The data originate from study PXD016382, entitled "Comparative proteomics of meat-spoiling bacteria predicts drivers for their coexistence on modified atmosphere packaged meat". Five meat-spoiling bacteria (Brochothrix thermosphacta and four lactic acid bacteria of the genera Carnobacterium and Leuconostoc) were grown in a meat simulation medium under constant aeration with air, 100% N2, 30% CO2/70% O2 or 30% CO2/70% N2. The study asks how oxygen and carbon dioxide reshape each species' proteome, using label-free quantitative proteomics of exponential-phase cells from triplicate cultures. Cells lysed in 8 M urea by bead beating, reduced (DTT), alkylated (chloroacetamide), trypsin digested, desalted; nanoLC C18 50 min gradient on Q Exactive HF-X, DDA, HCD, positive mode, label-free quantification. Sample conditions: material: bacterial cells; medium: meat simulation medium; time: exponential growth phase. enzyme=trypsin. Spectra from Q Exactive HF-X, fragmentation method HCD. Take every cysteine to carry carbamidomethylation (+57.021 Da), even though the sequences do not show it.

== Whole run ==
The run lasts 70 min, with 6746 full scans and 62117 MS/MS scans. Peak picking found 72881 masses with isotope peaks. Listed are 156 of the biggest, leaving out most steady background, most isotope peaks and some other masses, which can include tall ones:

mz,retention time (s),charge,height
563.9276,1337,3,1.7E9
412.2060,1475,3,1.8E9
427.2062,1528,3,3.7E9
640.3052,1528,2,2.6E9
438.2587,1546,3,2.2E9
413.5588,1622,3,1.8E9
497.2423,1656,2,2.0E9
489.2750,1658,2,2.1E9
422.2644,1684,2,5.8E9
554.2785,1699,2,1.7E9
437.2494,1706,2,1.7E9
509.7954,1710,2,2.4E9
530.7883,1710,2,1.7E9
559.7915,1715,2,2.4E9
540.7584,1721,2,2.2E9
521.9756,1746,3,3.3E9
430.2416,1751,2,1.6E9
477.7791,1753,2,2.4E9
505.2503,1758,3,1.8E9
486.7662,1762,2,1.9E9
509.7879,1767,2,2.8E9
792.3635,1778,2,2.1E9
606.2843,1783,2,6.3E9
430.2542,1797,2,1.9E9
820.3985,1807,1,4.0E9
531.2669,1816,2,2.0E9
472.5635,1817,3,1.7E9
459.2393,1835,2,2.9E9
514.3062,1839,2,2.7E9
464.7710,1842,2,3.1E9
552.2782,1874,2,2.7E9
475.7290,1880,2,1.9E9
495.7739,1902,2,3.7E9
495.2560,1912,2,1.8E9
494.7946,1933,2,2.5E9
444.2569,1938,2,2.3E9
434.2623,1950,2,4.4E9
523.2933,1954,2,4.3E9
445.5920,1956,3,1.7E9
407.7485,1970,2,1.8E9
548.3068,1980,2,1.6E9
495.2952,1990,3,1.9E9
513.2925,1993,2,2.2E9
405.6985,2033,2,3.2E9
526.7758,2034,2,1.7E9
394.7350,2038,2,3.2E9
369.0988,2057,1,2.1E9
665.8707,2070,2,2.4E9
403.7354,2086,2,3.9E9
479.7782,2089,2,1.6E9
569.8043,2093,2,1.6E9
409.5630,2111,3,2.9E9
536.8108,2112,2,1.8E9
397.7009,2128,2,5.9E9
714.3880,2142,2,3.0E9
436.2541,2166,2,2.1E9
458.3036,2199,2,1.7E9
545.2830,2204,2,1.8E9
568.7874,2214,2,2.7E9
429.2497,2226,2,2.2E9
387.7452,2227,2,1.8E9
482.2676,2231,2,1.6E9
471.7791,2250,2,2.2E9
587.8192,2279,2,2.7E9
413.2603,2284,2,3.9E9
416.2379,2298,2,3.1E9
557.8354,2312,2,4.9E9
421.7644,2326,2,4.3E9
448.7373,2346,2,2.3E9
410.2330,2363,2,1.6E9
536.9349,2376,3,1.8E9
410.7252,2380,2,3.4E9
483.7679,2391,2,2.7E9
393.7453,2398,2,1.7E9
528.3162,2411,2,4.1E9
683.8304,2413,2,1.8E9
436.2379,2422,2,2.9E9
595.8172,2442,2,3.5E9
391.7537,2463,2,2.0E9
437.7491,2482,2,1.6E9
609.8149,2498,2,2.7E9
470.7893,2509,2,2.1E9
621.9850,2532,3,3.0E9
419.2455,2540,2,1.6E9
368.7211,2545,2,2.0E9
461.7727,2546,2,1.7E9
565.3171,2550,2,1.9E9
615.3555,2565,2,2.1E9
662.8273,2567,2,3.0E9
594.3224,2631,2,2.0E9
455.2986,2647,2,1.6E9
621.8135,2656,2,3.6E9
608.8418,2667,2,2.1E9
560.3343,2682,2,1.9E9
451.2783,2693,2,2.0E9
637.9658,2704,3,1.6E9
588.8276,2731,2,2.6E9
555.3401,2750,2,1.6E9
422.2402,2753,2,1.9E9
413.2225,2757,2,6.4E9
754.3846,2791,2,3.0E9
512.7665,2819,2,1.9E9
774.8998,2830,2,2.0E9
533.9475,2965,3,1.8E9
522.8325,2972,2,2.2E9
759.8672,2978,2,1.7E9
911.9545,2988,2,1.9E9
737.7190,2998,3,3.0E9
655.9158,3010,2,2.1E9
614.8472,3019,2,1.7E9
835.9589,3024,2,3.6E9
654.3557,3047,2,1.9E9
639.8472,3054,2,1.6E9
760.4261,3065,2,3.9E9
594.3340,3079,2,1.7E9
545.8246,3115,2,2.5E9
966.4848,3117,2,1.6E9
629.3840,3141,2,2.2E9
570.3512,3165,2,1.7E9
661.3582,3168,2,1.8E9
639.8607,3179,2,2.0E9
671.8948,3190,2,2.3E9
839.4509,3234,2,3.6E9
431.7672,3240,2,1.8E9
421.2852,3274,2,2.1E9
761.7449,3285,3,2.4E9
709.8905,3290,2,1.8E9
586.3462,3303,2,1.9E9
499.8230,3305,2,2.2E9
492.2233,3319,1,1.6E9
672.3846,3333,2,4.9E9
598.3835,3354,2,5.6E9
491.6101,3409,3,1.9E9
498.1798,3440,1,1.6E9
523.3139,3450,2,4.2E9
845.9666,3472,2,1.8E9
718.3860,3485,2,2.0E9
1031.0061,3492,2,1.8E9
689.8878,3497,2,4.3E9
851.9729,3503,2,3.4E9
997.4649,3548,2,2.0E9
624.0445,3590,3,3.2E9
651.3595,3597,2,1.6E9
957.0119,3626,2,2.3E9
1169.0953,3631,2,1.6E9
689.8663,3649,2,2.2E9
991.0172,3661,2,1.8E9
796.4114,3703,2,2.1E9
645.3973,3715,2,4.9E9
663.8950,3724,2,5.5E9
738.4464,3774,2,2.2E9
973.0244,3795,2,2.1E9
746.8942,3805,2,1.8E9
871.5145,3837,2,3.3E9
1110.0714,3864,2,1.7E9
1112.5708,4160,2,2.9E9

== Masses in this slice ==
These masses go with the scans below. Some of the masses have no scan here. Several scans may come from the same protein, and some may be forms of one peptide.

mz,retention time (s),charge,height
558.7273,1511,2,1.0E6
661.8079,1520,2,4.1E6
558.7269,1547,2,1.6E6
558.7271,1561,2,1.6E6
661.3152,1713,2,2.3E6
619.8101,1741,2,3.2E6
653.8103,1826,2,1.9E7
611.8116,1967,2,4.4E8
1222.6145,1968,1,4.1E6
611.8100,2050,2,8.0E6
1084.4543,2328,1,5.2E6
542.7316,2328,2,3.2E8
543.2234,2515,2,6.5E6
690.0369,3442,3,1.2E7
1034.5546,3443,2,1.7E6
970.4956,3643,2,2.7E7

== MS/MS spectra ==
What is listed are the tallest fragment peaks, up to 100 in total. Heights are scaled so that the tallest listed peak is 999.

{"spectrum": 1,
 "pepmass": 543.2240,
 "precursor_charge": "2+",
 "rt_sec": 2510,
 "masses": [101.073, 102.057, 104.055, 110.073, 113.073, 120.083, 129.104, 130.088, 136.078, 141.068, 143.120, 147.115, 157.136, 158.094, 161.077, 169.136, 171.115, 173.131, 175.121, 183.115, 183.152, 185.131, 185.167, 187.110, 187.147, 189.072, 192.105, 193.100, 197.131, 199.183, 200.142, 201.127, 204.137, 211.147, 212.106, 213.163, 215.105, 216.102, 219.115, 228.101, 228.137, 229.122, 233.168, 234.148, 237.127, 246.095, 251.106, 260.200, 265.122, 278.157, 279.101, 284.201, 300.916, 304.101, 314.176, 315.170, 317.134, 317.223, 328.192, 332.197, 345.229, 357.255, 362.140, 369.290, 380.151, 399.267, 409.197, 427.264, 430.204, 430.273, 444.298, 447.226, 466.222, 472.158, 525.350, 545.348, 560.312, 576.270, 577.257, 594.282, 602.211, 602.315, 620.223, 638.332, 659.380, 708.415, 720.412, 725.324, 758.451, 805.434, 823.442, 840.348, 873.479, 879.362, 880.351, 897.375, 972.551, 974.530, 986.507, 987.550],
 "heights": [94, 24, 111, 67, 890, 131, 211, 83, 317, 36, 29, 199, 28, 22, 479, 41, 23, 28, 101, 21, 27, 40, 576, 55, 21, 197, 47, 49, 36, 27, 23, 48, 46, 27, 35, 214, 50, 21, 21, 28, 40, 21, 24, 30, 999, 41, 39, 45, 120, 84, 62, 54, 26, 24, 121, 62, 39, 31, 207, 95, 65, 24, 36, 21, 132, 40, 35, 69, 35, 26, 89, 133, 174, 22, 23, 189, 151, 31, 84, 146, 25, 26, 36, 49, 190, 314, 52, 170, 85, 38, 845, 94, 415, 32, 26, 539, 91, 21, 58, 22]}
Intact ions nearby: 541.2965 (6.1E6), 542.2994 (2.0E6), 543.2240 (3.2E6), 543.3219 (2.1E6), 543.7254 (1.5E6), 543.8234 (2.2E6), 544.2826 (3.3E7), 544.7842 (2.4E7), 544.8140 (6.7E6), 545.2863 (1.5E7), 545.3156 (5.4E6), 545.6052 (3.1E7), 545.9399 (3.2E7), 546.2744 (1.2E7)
What it could be:
1. GMGN(+0.98)MQGMMK	near certain
Annotation:
imm(Q) 101.073
imm(M) 104.055
y1-H2O 129.104
y1-NH3 130.088
y1 147.115
a2 161.077
b2 189.072
b3 246.095
y2 278.157
internal MGN(+0.98) 304.101
internal MQG 317.134
y3 409.197
y4 466.222
y5-NH3 577.257
y5 594.282
b6-H2O 602.211
b6 620.223
y6 725.324
y7 840.348
y8-NH3 880.351
y8 897.375

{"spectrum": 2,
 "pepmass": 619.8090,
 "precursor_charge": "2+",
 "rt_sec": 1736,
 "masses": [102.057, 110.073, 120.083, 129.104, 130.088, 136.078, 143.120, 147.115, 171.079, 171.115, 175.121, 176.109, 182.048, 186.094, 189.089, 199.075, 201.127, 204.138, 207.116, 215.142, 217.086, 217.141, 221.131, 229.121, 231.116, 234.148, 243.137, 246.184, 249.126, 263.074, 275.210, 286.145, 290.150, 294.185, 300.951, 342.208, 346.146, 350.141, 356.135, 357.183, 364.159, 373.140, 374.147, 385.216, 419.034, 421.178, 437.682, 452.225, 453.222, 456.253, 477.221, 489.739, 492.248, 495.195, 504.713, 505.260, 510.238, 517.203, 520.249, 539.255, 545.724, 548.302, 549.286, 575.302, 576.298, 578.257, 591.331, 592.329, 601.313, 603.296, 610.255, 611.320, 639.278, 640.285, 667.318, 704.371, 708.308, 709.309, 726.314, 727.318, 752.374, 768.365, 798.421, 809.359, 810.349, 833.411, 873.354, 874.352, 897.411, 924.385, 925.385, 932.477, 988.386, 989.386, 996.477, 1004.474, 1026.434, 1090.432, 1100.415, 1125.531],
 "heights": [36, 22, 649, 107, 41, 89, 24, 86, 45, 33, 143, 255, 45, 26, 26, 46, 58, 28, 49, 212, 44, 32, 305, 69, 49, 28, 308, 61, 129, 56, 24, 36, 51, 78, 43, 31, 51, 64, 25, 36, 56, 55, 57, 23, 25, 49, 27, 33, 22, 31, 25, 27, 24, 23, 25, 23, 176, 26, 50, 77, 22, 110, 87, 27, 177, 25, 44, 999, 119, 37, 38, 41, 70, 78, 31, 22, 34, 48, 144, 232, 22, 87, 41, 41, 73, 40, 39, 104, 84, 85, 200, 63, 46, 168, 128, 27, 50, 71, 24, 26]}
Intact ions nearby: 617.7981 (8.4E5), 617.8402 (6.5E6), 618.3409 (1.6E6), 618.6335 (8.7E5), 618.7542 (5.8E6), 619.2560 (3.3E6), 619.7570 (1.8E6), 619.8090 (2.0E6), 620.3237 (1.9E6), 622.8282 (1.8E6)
What it could be:
1. IEVETQSTM(+15.99)GK	very likely
Annotation:
imm(E) 102.057
y1-H2O 129.104
y1-NH3 130.088
y1 147.115
y2 204.138
a2 215.142
b2 243.137
b3 342.208
y4 452.225
y9-H2O^2+ 489.739
y5 539.255
y6 667.318
y7-CH4SO 704.371
y7 768.365
y8-CH4SO 833.411
y8 897.411
y9-CH4SO 932.477
y9 996.477
y10 1125.531
Probable second peptide in the scan: FTDM(+15.99)SEGYDR (2+, m/z 618.75): y1 175.121, b2 249.126, y2 290.150, y4 510.238, y6 726.314, y7 873.354, y8 988.386

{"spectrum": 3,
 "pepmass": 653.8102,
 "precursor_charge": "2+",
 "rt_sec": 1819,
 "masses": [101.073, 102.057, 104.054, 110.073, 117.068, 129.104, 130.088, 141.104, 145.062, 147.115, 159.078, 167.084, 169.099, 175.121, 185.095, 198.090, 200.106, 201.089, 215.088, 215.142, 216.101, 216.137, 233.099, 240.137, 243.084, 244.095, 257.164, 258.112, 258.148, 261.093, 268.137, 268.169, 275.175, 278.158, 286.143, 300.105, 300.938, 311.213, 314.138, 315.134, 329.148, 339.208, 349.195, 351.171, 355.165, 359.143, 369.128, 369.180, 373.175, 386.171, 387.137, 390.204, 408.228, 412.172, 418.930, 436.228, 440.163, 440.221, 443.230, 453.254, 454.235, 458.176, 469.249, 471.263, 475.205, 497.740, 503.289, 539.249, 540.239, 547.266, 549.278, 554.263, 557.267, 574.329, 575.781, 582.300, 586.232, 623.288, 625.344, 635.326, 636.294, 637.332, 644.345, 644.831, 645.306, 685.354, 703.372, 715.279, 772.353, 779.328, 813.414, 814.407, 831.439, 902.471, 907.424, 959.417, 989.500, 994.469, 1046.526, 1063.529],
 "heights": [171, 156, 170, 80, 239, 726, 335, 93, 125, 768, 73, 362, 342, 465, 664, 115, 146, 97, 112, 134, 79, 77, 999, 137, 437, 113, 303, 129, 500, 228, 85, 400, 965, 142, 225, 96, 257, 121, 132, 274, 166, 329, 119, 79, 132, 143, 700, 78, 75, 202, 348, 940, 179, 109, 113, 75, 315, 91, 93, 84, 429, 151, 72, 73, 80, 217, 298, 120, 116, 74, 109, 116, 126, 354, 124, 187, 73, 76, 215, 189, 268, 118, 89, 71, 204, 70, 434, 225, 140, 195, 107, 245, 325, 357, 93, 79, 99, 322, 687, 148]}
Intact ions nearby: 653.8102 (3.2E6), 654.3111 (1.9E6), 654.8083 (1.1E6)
What it could be:
1. EMGSAQEALN(+0.98)QK	near certain
Annotation:
imm(Q) 101.073
a1 102.057
imm(M) 104.054
y1-H2O 129.104
y1-NH3 130.088
y1 147.115
internal GSA-H2O 198.090
internal GSA 216.101
a2 233.099
b2-H2O 243.084
y2-H2O 257.164
y2-NH3 258.148
b2 261.093
y2 275.175
b3-H2O 300.105
internal AQE 329.148
y3-NH3 373.175
b4-H2O 387.137
y3 390.204
y8-NH3^2+ 443.230
b5-H2O 458.176
y4 503.289
y5 574.329
b6-H2O 586.232
y6-H2O 685.354
y6 703.372
b7-H2O 715.279
y7-H2O 813.414
y7-NH3 814.407
y7 831.439
y8 902.471
y9 989.500
y10 1046.526

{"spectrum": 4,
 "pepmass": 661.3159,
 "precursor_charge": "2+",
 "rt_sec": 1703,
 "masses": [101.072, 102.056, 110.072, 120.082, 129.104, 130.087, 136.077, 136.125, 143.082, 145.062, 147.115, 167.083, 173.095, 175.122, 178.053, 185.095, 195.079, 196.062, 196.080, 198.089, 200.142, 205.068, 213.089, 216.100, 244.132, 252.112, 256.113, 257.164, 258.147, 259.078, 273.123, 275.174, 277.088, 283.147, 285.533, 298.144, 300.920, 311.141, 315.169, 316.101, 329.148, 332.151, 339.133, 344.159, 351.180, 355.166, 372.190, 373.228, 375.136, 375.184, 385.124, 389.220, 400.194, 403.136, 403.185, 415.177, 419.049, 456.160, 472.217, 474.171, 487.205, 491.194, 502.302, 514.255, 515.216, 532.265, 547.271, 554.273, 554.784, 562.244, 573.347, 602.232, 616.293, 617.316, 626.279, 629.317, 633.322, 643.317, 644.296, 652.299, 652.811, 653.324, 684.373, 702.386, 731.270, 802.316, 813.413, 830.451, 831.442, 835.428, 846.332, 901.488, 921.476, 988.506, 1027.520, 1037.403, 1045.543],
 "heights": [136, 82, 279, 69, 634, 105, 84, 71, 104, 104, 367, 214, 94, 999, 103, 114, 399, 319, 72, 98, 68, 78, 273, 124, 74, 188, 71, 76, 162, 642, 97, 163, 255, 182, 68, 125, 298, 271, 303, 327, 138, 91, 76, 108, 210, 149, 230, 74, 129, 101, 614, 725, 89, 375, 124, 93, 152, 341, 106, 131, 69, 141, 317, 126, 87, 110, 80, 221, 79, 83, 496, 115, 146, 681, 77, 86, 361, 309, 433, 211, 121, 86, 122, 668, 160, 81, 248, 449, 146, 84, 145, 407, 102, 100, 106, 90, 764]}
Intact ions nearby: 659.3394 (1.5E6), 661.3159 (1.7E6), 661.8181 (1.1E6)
What it could be:
1. EM(+15.99)GSAQEALNQK	near certain
Annotation:
imm(Q) 101.072
a1 102.056
y1-H2O 129.104
y1-NH3 130.087
y1 147.115
internal GSA-H2O 198.089
b2-CH4SO 213.089
internal GSA 216.100
y2-H2O 257.164
y2-NH3 258.147
b2-H2O 259.078
y2 275.174
b2 277.088
internal AQE-H2O 311.141
b3-H2O 316.101
internal AQE 329.148
internal GSAQ 344.159
y3-NH3 372.190
y3 389.220
b4-H2O 403.136
b5-H2O 474.171
y4 502.302
y5 573.347
b6-H2O 602.232
precursor-CH4SO^2+ 629.317
precursor-H2O^2+ 652.299
precursor-NH3^2+ 652.811
y6-H2O 684.373
y6 702.386
b7-H2O 731.270
b8-H2O 802.316
y7-NH3 813.413
y7 830.451
y8 901.488
y9 988.506
y10-H2O 1027.520
y10 1045.543

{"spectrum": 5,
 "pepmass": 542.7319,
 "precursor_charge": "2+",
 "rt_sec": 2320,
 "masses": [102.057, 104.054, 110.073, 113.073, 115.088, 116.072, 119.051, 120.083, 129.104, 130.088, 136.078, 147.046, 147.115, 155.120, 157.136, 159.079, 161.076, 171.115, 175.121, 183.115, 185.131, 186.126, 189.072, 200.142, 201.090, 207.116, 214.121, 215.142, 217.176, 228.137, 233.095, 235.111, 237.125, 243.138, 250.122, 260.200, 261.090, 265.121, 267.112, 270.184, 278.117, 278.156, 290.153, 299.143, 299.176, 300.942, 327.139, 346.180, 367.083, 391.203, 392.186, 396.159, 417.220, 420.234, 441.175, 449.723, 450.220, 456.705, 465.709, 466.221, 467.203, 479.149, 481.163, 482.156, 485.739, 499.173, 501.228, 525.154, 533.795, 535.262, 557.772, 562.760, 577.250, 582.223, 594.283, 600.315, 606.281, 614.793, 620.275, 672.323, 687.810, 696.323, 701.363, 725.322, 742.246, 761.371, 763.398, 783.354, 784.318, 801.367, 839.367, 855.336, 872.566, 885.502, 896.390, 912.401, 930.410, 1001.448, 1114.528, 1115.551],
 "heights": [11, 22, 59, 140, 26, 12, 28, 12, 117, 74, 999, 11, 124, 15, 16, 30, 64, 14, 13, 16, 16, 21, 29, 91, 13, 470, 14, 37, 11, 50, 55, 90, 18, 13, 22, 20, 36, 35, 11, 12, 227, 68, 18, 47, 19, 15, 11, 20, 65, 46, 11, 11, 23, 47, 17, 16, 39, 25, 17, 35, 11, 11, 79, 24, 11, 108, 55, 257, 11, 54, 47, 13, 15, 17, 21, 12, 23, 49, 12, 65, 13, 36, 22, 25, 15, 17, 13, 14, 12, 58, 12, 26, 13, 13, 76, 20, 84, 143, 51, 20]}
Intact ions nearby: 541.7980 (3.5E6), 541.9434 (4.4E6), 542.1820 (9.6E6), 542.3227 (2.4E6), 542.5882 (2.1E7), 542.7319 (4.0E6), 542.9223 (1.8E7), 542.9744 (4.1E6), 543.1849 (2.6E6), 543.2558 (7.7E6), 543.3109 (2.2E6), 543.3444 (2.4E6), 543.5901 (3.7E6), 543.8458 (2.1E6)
Against scan 1, this peptide measures about 0.98 Da lighter. Shared peaks include scan 1's b2, y1, y2, y4, y5 and y6. Shifted by that mass: that scan's y7 to 839.367, y8 to 896.390.
What it could be:
1. GMGNMQGMMK	very likely
Annotation:
imm(M) 104.054
y1-H2O 129.104
y1-NH3 130.088
y1 147.115
a2 161.076
b2 189.072
y2 278.156
y4 466.221
y5-NH3 577.250
y5 594.283
y6 725.322
y7 839.367
y8 896.390

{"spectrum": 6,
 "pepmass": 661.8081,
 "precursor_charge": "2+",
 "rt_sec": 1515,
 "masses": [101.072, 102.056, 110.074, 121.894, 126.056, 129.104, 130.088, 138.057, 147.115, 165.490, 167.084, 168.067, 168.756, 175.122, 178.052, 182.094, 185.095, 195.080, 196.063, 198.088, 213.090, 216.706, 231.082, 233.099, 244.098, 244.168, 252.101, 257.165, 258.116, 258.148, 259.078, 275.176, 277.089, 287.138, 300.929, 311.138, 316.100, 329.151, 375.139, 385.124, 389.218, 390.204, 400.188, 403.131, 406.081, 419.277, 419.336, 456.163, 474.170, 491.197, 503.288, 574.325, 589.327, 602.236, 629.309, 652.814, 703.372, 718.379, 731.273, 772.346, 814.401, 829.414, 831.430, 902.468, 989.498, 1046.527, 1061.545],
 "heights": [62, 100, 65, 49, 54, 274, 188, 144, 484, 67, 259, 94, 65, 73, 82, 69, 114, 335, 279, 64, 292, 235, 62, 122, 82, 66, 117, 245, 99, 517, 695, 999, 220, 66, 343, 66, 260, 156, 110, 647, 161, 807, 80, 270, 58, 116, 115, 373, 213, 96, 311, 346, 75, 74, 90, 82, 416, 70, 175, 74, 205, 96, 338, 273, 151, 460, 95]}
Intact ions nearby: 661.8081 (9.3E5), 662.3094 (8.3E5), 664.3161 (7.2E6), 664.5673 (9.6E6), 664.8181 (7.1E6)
Relative to scan 4, the neutral mass is about 0.98 Da heavier. The peaks in common include scan 4's b2, y1 and y2. Moved by the same mass: scan 4's y3 to 390.204, y4 to 503.288, y5 to 574.325, y6 to 703.372, y7 to 831.430.
What it could be:
1. EM(+15.99)GSAQEALN(+0.98)QK	near certain
Annotation:
imm(Q) 101.072
a1 102.056
y1-H2O 129.104
y1-NH3 130.088
y1 147.115
b2-CH4SO 213.090
internal N(+0.98)Q 244.098
y2-H2O 257.165
y2-NH3 258.148
b2-H2O 259.078
y2 275.176
b2 277.089
internal SAQ 287.138
internal AQE-H2O 311.138
b3-H2O 316.100
internal AQE 329.151
y3 390.204
internal AQEA 400.188
b4-H2O 403.131
b5-H2O 474.170
y4 503.288
y5 574.325
b6-H2O 602.236
y6 703.372
b7-H2O 731.273
y7-NH3 814.401
y7 831.430
y8 902.468
y9 989.498
y10 1046.527

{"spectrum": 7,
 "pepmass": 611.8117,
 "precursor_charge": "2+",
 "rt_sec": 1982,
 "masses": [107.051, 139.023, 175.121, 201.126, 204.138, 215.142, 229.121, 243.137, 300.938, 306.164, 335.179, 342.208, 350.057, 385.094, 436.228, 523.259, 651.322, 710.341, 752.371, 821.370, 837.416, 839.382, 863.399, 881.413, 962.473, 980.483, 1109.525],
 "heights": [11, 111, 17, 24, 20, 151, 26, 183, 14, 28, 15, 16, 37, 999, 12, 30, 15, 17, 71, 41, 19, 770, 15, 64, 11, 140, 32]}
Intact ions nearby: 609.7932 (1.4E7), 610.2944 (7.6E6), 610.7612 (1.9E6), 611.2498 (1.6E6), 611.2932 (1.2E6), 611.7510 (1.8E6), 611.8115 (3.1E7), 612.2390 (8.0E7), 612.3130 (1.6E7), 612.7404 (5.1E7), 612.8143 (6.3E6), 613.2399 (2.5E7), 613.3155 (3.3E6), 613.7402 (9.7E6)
Against scan 2, this peptide measures about 15.99 Da lighter. Shared peaks include scan 2's b2, b3 and y2. Moved by the same mass: that scan's y4 to 436.228, y5 to 523.259, y6 to 651.322, y7 to 752.371, y8 to 881.413.
What it could be:
1. IEVETQSTMGK	near certain
Annotation:
y2 204.138
a2 215.142
b2 243.137
y3 335.179
b3 342.208
y4 436.228
y5 523.259
y6 651.322
y7 752.371
y8-H2O 863.399
y8 881.413
y9-H2O 962.473
y9 980.483
y10 1109.525

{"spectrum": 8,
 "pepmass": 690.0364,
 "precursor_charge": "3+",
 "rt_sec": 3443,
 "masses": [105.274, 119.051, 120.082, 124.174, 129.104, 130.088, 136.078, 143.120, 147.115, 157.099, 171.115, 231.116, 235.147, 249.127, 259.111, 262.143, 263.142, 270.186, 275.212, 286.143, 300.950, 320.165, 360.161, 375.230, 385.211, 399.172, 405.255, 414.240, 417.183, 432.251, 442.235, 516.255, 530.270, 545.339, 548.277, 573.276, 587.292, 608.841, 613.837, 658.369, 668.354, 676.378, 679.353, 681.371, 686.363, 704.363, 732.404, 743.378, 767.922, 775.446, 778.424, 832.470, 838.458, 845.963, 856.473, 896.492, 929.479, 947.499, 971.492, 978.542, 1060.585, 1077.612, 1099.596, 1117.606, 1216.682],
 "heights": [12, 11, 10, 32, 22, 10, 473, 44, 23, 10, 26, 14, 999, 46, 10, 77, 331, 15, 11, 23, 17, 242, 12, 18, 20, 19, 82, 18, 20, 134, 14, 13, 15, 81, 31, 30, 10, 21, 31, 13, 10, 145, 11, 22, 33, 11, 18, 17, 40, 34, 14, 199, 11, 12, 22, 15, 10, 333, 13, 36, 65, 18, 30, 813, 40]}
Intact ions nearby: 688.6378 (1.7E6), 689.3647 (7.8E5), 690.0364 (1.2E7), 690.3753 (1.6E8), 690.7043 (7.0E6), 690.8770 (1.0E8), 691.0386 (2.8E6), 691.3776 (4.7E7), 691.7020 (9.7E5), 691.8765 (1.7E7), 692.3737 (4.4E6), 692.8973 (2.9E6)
What it could be:
1. EFTGVASGELVSIVMTGDKK	very likely
Annotation:
imm(F) 120.082
y1-H2O 129.104
y1-NH3 130.088
y1 147.115
a2 249.127
b2-H2O 259.111
y2 275.212
b3-H2O 360.161
b4-H2O 417.183
b5-H2O 516.255
b6-H2O 587.292
y6 679.353
y14^2+ 732.404
y15^2+ 767.922
y7 778.424
y17^2+ 845.963
y18^2+ 896.492
y9 978.542
y10-NH3 1060.585
y10 1077.612
Probable second peptide in the scan: YVGLDGVMLGIDK (2+, m/z 690.38): y2 262.143, b2 263.142, b3 320.165, y3 375.230, y4 432.251, y5 545.339, b5 548.277, y6 676.378, y7 775.446, y8 832.470, y9 947.499, y11 1117.606, y12 1216.682

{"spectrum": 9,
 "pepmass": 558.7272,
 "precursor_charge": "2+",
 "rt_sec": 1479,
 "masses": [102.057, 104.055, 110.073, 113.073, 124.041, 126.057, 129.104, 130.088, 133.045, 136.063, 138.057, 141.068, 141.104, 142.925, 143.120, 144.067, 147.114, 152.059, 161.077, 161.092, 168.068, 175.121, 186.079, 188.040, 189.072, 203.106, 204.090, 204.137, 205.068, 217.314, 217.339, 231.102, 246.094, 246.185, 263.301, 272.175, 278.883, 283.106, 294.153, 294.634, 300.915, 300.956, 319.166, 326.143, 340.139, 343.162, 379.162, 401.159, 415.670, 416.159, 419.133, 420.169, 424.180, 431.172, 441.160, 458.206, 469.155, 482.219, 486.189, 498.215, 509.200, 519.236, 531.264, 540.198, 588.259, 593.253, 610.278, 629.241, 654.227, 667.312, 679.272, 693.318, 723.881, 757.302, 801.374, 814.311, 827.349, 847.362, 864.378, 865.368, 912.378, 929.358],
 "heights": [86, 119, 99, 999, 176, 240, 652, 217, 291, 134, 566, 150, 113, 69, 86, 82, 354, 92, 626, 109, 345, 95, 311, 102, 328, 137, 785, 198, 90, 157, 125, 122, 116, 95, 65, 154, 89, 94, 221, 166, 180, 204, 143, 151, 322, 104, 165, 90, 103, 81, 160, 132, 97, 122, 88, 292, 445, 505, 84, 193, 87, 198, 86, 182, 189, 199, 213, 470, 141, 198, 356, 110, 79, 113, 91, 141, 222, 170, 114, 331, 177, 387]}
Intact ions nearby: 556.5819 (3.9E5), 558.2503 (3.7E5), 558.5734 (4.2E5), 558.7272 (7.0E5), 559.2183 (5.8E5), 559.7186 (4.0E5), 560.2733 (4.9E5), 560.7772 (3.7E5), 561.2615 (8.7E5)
Compared with scan 1, the neutral mass is about 31.01 Da heavier. The peaks in common include that scan's b2, b3 and y1.
What it could be:
1. GMGNM(+15.99)QGMM(+15.99)K	likely
2. GM(+15.99)GNMQGMM(+15.99)K	long shot
The doubt is over which residue is modified.
Annotation for the first candidate:
imm(M) 104.055
y1-H2O 129.104
y1-NH3 130.088
y1 147.114
a2 161.077
b2 189.072
b3 246.094
y2 294.153
y6^2+ 379.162
y4 482.219
y5-NH3 593.253
y5 610.278
y6-CH4SO 693.318
y8-CH4SO 864.378

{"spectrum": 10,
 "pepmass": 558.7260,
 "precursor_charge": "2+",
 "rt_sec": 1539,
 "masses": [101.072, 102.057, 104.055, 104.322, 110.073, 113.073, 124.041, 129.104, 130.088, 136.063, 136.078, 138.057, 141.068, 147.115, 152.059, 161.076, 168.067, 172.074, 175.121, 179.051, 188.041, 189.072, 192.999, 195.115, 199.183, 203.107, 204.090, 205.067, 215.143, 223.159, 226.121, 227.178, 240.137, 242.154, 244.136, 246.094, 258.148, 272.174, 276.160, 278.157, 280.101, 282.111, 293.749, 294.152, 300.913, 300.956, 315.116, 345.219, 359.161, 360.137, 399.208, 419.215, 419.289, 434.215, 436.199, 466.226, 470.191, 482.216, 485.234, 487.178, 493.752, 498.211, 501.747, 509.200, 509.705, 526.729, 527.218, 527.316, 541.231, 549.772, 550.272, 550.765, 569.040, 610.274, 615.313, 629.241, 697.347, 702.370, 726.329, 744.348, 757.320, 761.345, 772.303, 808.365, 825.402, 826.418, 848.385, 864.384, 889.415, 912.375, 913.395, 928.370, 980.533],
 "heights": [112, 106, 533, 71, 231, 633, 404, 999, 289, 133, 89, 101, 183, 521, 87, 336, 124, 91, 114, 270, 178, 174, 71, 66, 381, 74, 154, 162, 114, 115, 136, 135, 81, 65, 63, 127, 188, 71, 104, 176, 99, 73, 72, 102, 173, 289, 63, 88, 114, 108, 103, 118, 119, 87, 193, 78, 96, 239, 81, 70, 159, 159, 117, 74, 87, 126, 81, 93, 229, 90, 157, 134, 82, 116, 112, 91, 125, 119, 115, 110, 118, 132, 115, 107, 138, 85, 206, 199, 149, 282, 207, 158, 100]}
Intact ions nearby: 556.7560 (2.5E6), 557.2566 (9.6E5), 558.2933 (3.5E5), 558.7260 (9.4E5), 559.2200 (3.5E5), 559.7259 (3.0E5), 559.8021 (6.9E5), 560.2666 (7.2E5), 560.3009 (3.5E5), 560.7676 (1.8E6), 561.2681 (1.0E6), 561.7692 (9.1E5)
Against scan 5, this peptide measures about 31.99 Da heavier. Shared peaks include scan 5's b2, y1 and y2. Moved by the same mass: that scan's y6 to 757.320, y8 to 928.370.
What it could be:
1. GMGNM(+15.99)QGM(+15.99)MK	toss-up
2. GMGNM(+15.99)QGMM(+15.99)K	toss-up
The doubt is over which residue is modified.
Annotation for the first candidate:
imm(Q) 101.072
imm(M) 104.055
y1-H2O 129.104
y1-NH3 130.088
y1 147.115
a2 161.076
b2 189.072
b3 246.094
y2 278.157
b4 360.137
y4 482.216
precursor-CH4SO^2+ 526.729
y5 610.274
y6 757.320
y8-CH4SO 864.384
y8 928.370

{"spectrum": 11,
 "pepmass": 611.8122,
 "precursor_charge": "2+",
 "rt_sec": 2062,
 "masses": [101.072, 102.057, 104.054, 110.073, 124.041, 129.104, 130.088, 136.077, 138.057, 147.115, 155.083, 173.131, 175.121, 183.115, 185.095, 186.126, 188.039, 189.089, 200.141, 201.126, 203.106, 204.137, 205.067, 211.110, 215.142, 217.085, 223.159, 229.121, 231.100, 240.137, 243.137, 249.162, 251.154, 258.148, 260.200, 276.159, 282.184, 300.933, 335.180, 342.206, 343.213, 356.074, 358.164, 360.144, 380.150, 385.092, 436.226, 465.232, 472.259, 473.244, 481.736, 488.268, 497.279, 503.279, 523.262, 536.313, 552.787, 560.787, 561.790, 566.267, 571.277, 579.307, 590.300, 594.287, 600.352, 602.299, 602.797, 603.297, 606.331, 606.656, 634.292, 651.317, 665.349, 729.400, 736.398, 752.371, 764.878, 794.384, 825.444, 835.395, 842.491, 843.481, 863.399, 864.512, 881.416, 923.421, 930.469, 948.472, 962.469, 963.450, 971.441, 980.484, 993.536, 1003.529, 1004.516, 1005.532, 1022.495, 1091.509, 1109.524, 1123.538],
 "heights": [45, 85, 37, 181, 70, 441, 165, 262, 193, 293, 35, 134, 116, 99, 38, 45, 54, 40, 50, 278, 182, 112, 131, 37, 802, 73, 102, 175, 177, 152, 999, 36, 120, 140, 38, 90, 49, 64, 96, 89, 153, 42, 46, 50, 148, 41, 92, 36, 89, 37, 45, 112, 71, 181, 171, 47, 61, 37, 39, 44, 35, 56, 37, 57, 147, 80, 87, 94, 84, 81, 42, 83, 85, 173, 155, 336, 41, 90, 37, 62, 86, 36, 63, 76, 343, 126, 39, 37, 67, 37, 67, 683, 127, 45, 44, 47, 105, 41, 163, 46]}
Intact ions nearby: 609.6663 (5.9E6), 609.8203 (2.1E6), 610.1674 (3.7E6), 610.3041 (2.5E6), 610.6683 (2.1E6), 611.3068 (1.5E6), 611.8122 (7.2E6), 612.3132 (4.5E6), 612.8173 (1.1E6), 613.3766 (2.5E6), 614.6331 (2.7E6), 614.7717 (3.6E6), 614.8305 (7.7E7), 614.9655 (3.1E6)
The same precursor as scan 7. Recurring here: scan 7's y3, y4, y5, y6, y7, y8, y9 and y10.
What it could be:
1. IEVETQSTMGK	near certain
Annotation:
imm(Q) 101.072
imm(E) 102.057
imm(M) 104.054
y1-H2O 129.104
y1-NH3 130.088
y1 147.115
y2-H2O 186.126
internal ST 189.089
internal EV-CO 201.126
internal ET-CO 203.106
y2 204.137
internal EV-H2O 211.110
a2 215.142
internal EV 229.121
internal ET 231.100
b2 243.137
y3 335.180
b3 342.206
internal EVE 358.164
y4 436.226
y9-H2O^2+ 481.736
y5 523.262
precursor-NH3^2+ 603.297
y6-NH3 634.292
y6 651.317
y7 752.371
y8-H2O 863.399
y8 881.416
y9-H2O 962.469
y9-NH3 963.450
y9 980.484
y10-H2O 1091.509
y10 1109.524

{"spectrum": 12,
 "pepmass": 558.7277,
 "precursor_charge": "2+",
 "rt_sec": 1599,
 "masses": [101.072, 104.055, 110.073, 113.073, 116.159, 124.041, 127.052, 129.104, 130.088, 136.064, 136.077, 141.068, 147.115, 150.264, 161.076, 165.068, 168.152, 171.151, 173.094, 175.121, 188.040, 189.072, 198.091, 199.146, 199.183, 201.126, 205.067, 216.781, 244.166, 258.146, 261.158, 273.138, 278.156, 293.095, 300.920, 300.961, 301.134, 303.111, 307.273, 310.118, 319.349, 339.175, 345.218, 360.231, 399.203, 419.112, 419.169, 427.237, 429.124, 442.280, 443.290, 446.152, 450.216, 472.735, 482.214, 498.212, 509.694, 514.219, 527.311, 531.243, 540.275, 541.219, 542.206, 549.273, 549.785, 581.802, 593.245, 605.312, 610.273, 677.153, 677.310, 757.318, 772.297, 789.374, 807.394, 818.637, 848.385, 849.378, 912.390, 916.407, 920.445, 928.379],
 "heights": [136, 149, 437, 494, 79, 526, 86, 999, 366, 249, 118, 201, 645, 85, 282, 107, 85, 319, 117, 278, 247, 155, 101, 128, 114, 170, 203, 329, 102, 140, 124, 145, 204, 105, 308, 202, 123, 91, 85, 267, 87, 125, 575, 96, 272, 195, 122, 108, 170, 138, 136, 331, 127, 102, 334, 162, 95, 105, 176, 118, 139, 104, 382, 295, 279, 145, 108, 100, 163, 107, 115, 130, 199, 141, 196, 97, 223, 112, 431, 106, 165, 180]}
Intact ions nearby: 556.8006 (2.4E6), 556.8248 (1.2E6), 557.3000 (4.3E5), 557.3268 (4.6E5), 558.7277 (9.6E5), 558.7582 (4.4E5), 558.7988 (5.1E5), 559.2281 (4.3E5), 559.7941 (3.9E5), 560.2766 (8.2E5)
Against scan 5, the neutral mass is about 31.99 Da heavier. Recurring here: that scan's b2, y1 and y2. Shifted by that mass: that scan's y6 to 757.318, y8 to 928.379.
What it could be:
1. GMGNM(+15.99)QGM(+15.99)MK	toss-up
2. GM(+15.99)GNMQGM(+15.99)MK	long shot
3. GMGNM(+15.99)QGMM(+15.99)K	long shot
The doubt is over which residue is modified.
Annotation for the first candidate:
imm(Q) 101.072
imm(M) 104.055
y1-H2O 129.104
y1-NH3 130.088
y1 147.115
a2 161.076
b2 189.072
y2 278.156
y4 482.214
y5-NH3 593.245
y5 610.273
y6 757.318
y8 928.379

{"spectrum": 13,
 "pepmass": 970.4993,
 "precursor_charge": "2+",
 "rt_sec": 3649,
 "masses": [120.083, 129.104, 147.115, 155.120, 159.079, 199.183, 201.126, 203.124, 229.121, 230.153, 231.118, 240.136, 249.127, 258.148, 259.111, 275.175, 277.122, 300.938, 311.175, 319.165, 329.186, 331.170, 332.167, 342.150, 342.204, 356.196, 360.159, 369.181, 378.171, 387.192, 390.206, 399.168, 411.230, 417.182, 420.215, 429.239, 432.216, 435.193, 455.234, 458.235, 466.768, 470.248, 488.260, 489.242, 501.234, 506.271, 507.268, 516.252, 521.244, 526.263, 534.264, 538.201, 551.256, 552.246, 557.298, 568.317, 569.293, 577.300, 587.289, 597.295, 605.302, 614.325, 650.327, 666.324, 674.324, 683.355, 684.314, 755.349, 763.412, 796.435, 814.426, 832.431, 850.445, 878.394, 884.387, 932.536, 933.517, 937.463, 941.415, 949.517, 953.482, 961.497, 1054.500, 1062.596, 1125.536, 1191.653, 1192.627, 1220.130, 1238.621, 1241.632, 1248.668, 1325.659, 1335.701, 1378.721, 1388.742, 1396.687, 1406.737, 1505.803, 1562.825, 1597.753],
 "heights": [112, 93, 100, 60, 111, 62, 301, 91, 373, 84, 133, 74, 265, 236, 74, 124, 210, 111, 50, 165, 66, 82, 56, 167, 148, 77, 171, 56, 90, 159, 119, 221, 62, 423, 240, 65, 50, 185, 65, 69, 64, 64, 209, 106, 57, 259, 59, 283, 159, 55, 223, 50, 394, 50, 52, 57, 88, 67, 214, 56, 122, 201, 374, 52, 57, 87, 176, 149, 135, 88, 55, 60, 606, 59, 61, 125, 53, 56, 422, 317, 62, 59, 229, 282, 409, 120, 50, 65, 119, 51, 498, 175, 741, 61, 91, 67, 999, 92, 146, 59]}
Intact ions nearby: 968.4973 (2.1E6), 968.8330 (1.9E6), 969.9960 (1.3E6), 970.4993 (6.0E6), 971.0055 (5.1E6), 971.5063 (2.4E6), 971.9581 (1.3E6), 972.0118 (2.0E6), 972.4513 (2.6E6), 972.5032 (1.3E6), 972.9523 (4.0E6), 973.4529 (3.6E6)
Against scan 8, this peptide measures about 128.10 Da lighter. The peaks in common include that scan's y1. Moved by the same mass: that scan's y6 to 551.256 (y5 here), y7 to 650.327 (y6 here), y9 to 850.445 (y8 here), y10 to 949.517 (y9 here).
What it could be:
1. EFTGVASGELVSIVMTGDK	near certain
Annotation:
imm(F) 120.083
y1-H2O 129.104
y1 147.115
internal TG 159.079
internal SI 201.126
internal VM-CO 203.124
internal VM 231.118
internal TGV-H2O 240.136
a2 249.127
internal TGV 258.148
b2-H2O 259.111
b2 277.122
y3 319.165
internal TGVA 329.186
internal VMT 332.167
b3-H2O 360.159
b3 378.171
internal SGEL 387.192
b4-H2O 417.182
y4 420.215
b4 435.193
a5 506.271
b5-H2O 516.252
b5 534.264
y5 551.256
b6-H2O 587.289
b6 605.302
y6 650.327
b7-H2O 674.324
y7 763.412
y8 850.445
b9 878.394
y9 949.517
precursor-H2O^2+ 961.497
y10 1062.596
y11 1191.653
y12 1248.668
y13 1335.701
y14 1406.737
y15 1505.803
y16 1562.825
Probable second peptide in the scan: DILSNASIALGEAYMDQK (2+, m/z 969.99): b2 229.121, y2 275.175, y3 390.206, b4 429.239, y4 521.244, b6 614.325, y5 684.314, y6 755.349, y8 941.415, y9 1054.500, y10 1125.536, y11 1238.621, y12 1325.659

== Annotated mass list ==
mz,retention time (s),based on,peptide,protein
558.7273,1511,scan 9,GMGNM(+15.99)QGMM(+15.99)K (site uncertain),Nucleoid-associated protein CKN69_07405 (A0A2R7ZQV8)
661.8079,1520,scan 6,EM(+15.99)GSAQEALN(+0.98)QK,Nucleoid-associated protein CKN69_07405 (A0A2R7ZQV8)
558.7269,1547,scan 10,GMGNM(+15.99)QGM(+15.99)MK (site uncertain),Nucleoid-associated protein CKN69_07405 (A0A2R7ZQV8)
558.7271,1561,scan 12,GMGNM(+15.99)QGM(+15.99)MK (site uncertain),Nucleoid-associated protein CKN69_07405 (A0A2R7ZQV8)
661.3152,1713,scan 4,EM(+15.99)GSAQEALNQK,Nucleoid-associated protein CKN69_07405 (A0A2R7ZQV8)
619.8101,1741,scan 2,IEVETQSTM(+15.99)GK,Nucleoid-associated protein CKN69_07405 (A0A2R7ZQV8)
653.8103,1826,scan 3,EMGSAQEALN(+0.98)QK,Nucleoid-associated protein CKN69_07405 (A0A2R7ZQV8)
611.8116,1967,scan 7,IEVETQSTMGK,Nucleoid-associated protein CKN69_07405 (A0A2R7ZQV8)
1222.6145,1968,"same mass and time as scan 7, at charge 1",IEVETQSTMGK,Nucleoid-associated protein CKN69_07405 (A0A2R7ZQV8)
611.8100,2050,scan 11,IEVETQSTMGK,Nucleoid-associated protein CKN69_07405 (A0A2R7ZQV8)
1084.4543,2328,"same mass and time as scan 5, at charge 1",GMGNMQGMMK,Nucleoid-associated protein CKN69_07405 (A0A2R7ZQV8)
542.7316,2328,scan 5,GMGNMQGMMK,Nucleoid-associated protein CKN69_07405 (A0A2R7ZQV8)
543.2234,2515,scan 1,GMGN(+0.98)MQGMMK,Nucleoid-associated protein CKN69_07405 (A0A2R7ZQV8)
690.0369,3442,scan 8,EFTGVASGELVSIVMTGDKK,Nucleoid-associated protein CKN69_07405 (A0A2R7ZQV8)
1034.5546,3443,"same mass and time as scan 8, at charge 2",EFTGVASGELVSIVMTGDKK,Nucleoid-associated protein CKN69_07405 (A0A2R7ZQV8)
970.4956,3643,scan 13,EFTGVASGELVSIVMTGDK,Nucleoid-associated protein CKN69_07405 (A0A2R7ZQV8)

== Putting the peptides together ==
- Scans 1, 2, 3, 4, 5, 6, 7, 8, 9, 10, 11, 12 and 13: 5 peptides of Nucleoid-associated protein CKN69_07405 (CKN69_07405, A0A2R7ZQV8). These scans cover residues 3-12, 20-51 and 85-95 of its 103 residues.